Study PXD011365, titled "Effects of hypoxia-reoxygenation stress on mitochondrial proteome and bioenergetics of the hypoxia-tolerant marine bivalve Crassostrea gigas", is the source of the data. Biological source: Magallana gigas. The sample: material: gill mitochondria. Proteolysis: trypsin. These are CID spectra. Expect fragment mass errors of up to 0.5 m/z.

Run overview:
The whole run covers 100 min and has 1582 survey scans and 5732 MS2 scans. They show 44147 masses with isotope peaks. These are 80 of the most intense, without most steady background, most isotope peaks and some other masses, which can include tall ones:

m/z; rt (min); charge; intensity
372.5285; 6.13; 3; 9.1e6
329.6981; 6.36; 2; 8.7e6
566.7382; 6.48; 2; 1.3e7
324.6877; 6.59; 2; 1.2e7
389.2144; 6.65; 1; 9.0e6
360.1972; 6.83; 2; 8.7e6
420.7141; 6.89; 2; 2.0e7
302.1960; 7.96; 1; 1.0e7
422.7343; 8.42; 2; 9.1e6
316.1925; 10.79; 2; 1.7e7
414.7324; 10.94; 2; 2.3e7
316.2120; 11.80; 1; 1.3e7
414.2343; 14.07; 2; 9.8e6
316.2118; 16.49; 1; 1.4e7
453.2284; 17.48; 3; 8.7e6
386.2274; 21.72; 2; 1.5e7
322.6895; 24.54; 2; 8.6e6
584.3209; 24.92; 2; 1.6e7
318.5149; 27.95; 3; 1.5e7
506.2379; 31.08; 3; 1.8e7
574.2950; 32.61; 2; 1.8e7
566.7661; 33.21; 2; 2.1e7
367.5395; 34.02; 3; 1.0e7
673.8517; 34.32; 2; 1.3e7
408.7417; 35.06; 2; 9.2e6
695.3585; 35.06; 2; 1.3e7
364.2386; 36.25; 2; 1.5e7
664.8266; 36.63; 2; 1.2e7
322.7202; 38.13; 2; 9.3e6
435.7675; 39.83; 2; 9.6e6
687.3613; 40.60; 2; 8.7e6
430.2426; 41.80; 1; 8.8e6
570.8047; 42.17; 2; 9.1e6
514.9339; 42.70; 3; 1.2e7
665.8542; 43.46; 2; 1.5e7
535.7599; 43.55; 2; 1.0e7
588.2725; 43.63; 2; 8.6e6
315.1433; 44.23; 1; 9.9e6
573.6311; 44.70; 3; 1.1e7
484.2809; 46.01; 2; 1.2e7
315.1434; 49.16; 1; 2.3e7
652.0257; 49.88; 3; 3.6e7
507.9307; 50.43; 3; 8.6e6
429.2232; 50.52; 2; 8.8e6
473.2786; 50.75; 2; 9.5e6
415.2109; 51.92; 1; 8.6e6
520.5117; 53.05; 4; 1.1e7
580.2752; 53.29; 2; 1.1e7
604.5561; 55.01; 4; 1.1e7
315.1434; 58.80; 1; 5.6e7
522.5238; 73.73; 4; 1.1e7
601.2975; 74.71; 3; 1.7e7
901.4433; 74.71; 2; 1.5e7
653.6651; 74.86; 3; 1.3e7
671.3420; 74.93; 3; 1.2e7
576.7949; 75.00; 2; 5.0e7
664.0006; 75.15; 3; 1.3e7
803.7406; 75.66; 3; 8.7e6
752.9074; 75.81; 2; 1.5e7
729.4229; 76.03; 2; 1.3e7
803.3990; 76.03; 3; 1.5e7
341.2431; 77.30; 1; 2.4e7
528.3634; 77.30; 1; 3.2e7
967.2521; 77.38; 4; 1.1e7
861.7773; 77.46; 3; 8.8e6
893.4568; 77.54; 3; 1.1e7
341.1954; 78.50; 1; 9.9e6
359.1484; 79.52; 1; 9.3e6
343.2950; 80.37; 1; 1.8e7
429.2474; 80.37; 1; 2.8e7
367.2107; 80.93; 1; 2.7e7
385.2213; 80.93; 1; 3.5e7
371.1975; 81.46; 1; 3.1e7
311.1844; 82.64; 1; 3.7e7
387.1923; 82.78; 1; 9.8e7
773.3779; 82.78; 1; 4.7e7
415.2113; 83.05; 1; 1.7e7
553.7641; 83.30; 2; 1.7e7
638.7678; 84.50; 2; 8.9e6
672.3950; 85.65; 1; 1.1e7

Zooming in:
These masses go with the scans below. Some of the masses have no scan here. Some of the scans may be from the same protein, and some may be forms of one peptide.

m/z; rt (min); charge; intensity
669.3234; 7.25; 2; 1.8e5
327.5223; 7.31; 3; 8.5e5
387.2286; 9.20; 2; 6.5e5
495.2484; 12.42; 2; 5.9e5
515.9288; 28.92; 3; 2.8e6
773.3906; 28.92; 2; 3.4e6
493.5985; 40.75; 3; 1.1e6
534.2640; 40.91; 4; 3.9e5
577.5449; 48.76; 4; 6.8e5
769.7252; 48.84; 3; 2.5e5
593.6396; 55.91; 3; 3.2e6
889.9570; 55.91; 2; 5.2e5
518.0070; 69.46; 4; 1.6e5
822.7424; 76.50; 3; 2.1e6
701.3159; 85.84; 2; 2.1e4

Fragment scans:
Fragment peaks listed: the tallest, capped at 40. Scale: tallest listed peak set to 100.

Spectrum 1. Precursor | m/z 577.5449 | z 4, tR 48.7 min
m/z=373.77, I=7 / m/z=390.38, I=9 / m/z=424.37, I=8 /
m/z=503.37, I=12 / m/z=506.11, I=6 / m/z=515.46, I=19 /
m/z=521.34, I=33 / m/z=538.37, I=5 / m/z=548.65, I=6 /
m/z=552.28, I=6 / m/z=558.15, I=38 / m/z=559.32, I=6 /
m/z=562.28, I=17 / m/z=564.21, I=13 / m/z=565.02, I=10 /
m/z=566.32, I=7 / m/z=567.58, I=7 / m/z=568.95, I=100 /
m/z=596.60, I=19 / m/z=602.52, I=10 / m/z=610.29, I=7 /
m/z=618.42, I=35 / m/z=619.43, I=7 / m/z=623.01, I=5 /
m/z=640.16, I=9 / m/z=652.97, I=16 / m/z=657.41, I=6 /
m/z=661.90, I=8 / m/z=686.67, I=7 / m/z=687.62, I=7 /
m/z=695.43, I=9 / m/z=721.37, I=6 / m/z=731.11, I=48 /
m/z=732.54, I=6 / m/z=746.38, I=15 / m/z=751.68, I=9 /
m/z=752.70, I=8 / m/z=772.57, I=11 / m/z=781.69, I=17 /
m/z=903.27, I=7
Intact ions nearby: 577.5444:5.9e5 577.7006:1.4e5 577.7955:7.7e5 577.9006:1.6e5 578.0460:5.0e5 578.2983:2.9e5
Annotated peaks: y6 2+ 373.77, y3 390.38, y4 503.37, b14 3+ 521.34, b15 3+ 564.21, b16 3+ 602.52, y5 618.42, y5 iso1 619.43, b17 3+ 640.16, b12 2+ 695.43, b13 2+ 731.11, y6 746.38, b14-H2O 2+ 772.57, b14 2+ 781.69, b16 2+ 903.27
Sequence: WFKGDKVIQDATATQDINEK, 0.99
From: Neural cell adhesion molecule 1 (A0A8W8L5W6, Magallana gigas)

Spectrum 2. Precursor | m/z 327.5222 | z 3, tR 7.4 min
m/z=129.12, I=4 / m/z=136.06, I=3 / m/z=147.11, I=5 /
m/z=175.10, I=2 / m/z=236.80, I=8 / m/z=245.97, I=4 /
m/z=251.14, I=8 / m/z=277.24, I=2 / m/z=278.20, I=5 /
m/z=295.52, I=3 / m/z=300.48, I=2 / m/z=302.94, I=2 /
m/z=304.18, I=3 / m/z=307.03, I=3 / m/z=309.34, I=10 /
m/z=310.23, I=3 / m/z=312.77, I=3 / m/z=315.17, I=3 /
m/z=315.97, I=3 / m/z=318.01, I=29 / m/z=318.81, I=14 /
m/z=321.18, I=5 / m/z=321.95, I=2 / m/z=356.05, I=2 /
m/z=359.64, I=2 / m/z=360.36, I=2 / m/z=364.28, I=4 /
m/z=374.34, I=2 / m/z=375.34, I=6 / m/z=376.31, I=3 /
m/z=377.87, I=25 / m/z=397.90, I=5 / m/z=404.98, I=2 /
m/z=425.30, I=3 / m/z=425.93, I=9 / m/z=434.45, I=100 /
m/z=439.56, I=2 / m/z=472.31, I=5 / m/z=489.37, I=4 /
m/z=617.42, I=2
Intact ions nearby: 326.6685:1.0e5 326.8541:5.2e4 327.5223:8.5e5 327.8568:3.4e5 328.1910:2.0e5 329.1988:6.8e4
Annotated peaks: y1 147.11, y5 2+ 309.34, b3 364.28, y3 374.34, y6 2+ 377.87, y7 2+ 434.45, y5 617.42
Sequence: IIHENQVK, 0.99
From: Constitutive coactivator of PPAR-gamma-like protein 1-like protein (CGI_10003331, K1PD57, Magallana gigas)

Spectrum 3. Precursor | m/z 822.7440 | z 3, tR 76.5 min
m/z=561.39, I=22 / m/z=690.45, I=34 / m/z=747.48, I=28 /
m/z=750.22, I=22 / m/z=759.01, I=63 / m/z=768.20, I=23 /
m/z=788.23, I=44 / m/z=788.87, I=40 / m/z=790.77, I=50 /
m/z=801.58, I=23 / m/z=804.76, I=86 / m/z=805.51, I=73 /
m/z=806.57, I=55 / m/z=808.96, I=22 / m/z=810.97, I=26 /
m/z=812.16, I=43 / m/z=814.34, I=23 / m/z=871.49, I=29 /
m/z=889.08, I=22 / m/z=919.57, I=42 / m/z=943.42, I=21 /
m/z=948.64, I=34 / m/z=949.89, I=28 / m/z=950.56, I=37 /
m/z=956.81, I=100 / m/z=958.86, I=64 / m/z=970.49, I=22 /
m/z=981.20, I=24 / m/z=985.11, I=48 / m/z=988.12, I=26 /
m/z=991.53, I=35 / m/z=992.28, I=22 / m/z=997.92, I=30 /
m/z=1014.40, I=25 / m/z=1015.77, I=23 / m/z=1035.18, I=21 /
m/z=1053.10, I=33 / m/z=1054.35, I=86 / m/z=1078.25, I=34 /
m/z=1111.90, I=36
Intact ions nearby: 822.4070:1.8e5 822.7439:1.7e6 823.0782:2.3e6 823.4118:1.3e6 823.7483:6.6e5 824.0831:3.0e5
Annotated peaks: b6 690.45, y14 2+ 759.01, y16 2+ 889.08, b8 950.56, y20 2+ or b20 2+ 1111.90
Sequence: DQFEGLFIQPVEGALQYATDPK, 0.60
From: E1 ubiquitin-activating enzyme (A0A8W8LQR4, Magallana gigas), if the peptide is right

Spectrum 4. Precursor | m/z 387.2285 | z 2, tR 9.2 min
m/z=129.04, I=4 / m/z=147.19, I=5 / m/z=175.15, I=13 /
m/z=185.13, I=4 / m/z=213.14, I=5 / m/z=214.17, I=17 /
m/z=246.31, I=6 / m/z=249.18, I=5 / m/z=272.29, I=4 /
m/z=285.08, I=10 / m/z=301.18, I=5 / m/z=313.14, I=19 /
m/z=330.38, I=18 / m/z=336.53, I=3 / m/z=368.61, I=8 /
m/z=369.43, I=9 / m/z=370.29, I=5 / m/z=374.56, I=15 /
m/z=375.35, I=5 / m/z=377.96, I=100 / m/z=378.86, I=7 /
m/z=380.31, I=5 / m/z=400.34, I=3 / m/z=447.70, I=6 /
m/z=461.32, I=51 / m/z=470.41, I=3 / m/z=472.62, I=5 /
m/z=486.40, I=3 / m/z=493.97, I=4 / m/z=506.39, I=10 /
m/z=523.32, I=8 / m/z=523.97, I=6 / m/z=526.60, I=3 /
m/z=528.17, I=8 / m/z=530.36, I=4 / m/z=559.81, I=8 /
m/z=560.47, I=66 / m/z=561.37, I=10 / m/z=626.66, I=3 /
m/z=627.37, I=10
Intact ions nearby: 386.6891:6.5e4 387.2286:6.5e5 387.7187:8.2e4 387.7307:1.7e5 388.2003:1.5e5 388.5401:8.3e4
Annotated peaks: y1 147.19, b3 214.17, y2 246.31, b4 313.14, y6 2+ 330.38, y3 374.56, precursor-H2O 2+ 377.96, b5 400.34, y4 461.32, b6 528.17, y5 560.47, y5 iso1 561.37, b7 627.37
Sequence: GGVVSQVK, 0.99
From: E1 ubiquitin-activating enzyme (A0A8W8LQR4, Magallana gigas)

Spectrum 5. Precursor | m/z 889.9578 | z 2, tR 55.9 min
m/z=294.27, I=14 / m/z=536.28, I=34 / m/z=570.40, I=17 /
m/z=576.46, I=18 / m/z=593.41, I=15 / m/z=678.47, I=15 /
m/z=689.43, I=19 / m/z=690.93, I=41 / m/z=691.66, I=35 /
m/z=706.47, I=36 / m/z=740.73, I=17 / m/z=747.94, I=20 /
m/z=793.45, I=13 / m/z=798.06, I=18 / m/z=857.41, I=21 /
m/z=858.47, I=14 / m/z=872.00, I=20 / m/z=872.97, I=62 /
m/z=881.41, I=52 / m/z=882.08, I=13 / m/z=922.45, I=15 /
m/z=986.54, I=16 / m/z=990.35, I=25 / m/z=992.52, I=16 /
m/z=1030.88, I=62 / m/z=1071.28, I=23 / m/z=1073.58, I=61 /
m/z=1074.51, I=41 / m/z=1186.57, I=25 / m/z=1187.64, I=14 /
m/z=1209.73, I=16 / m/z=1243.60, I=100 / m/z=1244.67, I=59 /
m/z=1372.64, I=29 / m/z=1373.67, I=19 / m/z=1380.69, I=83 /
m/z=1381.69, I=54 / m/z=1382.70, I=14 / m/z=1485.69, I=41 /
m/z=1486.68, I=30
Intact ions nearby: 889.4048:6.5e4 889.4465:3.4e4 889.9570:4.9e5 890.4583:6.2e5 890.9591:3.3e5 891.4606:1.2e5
Annotated peaks: y2 294.27, b5 536.28, y4 570.40, b6 593.41, b7-NH3 689.43, y12 2+ 690.93, b7 706.47, b8 793.45, y7 857.41, y7 iso1 858.47, precursor-H2O 2+ 881.41, b9 922.45, y8 986.54, b10-NH3 992.52, y9 1073.58, y9 iso1 1074.51, y10 1186.57, y10 iso1 1187.64, y11 1243.60, y11 iso1 1244.67, b13 1372.64, b13 iso1 1373.67, y12 1380.69, y12 iso1 1381.69, b14 1485.69, b14 iso1 1486.68
Sequence: ANNVHGLSESSLYIFK, 0.99
From: Neural cell adhesion molecule 1 (A0A8W8L5W6, Magallana gigas)

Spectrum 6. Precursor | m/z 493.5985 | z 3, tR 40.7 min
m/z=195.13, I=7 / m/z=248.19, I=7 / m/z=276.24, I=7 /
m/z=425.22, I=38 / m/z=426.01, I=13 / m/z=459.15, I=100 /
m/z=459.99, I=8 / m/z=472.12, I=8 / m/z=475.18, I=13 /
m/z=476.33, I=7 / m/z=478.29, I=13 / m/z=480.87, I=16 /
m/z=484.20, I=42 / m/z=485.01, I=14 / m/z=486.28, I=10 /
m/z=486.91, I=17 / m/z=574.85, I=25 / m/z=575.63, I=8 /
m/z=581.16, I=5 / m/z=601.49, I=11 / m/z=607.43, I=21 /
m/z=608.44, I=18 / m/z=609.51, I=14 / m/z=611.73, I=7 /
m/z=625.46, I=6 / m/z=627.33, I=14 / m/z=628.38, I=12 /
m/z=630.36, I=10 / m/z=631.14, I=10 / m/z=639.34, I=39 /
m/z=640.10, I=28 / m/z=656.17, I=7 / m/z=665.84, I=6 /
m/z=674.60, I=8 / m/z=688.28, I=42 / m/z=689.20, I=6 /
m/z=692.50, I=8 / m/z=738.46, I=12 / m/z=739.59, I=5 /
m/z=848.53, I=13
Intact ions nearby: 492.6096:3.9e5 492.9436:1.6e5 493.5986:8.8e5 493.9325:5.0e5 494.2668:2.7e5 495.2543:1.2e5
Annotated peaks: -
Sequence: not identified

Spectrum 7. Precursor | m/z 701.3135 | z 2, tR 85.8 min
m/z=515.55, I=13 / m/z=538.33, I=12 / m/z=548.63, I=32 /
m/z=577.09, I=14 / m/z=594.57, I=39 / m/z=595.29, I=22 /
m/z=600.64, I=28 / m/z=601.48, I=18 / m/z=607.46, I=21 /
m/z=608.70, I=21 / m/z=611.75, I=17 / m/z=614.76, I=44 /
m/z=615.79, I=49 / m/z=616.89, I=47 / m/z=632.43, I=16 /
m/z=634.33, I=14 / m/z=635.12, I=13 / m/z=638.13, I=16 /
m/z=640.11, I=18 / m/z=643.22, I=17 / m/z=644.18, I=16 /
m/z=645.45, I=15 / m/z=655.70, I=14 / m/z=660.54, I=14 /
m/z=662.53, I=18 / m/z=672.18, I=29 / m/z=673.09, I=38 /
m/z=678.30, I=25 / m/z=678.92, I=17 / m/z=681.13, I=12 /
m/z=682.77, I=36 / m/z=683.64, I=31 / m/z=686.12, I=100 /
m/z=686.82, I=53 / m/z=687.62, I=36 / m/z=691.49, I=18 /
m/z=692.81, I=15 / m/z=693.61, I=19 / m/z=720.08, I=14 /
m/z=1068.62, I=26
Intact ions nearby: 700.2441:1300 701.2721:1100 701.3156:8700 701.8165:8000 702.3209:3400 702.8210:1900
Annotated peaks: -
Sequence: none found

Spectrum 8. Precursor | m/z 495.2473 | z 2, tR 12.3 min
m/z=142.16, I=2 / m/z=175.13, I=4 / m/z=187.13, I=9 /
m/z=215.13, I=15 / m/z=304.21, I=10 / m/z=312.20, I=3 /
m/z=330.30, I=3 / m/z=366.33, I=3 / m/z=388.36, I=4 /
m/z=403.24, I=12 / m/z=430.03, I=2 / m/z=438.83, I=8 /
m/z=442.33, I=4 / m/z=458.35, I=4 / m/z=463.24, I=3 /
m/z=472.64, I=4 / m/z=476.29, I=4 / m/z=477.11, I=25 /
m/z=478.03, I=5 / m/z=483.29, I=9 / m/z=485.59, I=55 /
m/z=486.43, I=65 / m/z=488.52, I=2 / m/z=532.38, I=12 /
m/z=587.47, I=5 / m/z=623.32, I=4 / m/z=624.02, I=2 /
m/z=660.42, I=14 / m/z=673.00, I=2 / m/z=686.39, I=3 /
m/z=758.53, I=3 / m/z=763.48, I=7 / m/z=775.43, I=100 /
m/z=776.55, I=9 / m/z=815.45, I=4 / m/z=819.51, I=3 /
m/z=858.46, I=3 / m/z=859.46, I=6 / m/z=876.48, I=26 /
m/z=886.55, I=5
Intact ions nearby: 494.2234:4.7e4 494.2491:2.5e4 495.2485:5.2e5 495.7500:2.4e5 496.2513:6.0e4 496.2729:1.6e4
Annotated peaks: y1 175.13, a2 187.13, b2 215.13, y2 304.21, b3-H2O 312.20, b3 330.30, y6 2+ 388.36, y3 403.24, y7 2+ 438.83, b4 458.35, precursor-H2O 2+ 486.43, y4 532.38, b5 587.47, y5 660.42, b6 686.39, y6 775.43, y6 iso1 776.55, b7 815.45, y7-H2O 858.46, y7-NH3 859.46, y7 876.48
Sequence: ITDQEVER, 0.99
From: Mitochondrial-processing peptidase subunit beta (A0A8W8LKQ2, Magallana gigas)

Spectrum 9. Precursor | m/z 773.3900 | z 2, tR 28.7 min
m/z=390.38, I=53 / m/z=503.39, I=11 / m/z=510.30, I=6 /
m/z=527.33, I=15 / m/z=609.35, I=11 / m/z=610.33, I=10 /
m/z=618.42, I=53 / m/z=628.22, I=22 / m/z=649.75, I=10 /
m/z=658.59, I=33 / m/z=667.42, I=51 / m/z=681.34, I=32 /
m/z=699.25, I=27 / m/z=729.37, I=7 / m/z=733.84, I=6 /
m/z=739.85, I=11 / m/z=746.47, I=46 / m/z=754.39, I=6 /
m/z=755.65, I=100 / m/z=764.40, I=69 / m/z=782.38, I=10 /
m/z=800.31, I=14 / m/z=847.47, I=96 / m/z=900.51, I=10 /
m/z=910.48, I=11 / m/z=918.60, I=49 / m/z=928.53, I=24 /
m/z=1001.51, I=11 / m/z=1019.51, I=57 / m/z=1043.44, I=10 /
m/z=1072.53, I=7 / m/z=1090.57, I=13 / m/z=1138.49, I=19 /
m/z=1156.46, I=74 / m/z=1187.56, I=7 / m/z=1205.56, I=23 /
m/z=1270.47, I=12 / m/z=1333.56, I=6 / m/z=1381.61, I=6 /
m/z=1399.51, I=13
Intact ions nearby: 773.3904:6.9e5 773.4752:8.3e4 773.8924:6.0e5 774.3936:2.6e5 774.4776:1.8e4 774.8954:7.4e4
Against scan 1, the neutral mass is about 761.39 Da lighter. The peaks in common include that scan's y3, y4, y5 and y6.
Annotated peaks: y3 390.38, y4 503.39, b5 527.33, y5 618.42, b6 628.22, y12 2+ 667.42, b7-H2O 681.34, b7 699.25, y6-NH3 729.37, y6 746.47, precursor-H2O 2+ 764.40, b8-H2O 782.38, b8 800.31, y7 847.47, y8-H2O or a9 900.51, b9-H2O 910.48, y8 918.60, b9 928.53, y9-H2O 1001.51, y9 1019.51, b10 1043.44, y10-H2O 1072.53, y10 1090.57, b11-H2O 1138.49, b11 1156.46, y11-H2O 1187.56, y11 1205.56, b12 1270.47, y12 1333.56, b13-H2O 1381.61, b13 1399.51
Sequence: VIQDATATQDINEK, 0.99
From: Neural cell adhesion molecule 1 (A0A8W8L5W6, Magallana gigas)

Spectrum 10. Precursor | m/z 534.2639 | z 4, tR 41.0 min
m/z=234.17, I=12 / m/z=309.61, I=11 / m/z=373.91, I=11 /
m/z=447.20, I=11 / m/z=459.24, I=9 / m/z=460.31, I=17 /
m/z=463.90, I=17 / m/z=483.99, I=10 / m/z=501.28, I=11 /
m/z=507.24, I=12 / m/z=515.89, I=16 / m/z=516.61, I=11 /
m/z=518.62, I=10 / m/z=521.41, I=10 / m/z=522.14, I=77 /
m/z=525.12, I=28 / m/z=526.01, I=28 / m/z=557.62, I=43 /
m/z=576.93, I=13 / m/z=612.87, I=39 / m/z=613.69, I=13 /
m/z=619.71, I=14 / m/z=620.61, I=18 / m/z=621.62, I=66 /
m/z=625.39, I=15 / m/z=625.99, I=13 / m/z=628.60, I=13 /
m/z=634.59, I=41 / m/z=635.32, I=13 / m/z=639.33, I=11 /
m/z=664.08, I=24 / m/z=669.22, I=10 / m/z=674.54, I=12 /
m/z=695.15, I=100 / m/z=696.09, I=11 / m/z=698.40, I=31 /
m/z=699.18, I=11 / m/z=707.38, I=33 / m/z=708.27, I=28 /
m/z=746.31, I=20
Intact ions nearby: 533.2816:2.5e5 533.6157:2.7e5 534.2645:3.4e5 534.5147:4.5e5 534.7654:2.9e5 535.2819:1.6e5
Annotated peaks: y2 234.17, y4 460.31, y9 2+ 483.99, y10 2+ 557.62, y11 2+ 621.62, b16 3+ 634.59, y17 3+ 674.54, y12 2+ 695.15, b6 746.31
Sequence: LM(ox)DNQQFQFGHALKPESK, 0.90
From: Alkylglycerone-phosphate synthase (A0A8W8NCV6, Magallana gigas)

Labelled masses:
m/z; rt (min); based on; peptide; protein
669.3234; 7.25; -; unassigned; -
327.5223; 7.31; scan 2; IIHENQVK; Constitutive coactivator of PPAR-gamma-like protein 1-like protein (K1PD57)
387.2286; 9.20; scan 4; GGVVSQVK; E1 ubiquitin-activating enzyme (A0A8W8LQR4)
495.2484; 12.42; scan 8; ITDQEVER; Mitochondrial-processing peptidase subunit beta (A0A8W8LKQ2)
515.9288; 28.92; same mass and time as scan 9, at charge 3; VIQDATATQDINEK; Neural cell adhesion molecule 1 (A0A8W8L5W6)
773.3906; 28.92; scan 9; VIQDATATQDINEK; Neural cell adhesion molecule 1 (A0A8W8L5W6)
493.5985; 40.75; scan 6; unassigned; -
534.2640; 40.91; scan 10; LM(ox)DNQQFQFGHALKPESK; Alkylglycerone-phosphate synthase (A0A8W8NCV6)
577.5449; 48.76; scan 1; WFKGDKVIQDATATQDINEK; Neural cell adhesion molecule 1 (A0A8W8L5W6)
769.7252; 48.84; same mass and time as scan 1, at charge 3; WFKGDKVIQDATATQDINEK; Neural cell adhesion molecule 1 (A0A8W8L5W6)
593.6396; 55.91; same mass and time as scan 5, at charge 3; ANNVHGLSESSLYIFK; Neural cell adhesion molecule 1 (A0A8W8L5W6)
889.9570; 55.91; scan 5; ANNVHGLSESSLYIFK; Neural cell adhesion molecule 1 (A0A8W8L5W6)
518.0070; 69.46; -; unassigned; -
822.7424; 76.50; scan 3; DQFEGLFIQPVEGALQYATDPK (uncertain); E1 ubiquitin-activating enzyme (A0A8W8LQR4), if the peptide is right
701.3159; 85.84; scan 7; unassigned; -

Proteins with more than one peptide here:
- Scans 1, 5 and 9: 3 peptides of Neural cell adhesion molecule 1 (A0A8W8L5W6, Magallana gigas). These scans cover residues 351-370 and 711-726 of its 909 residues.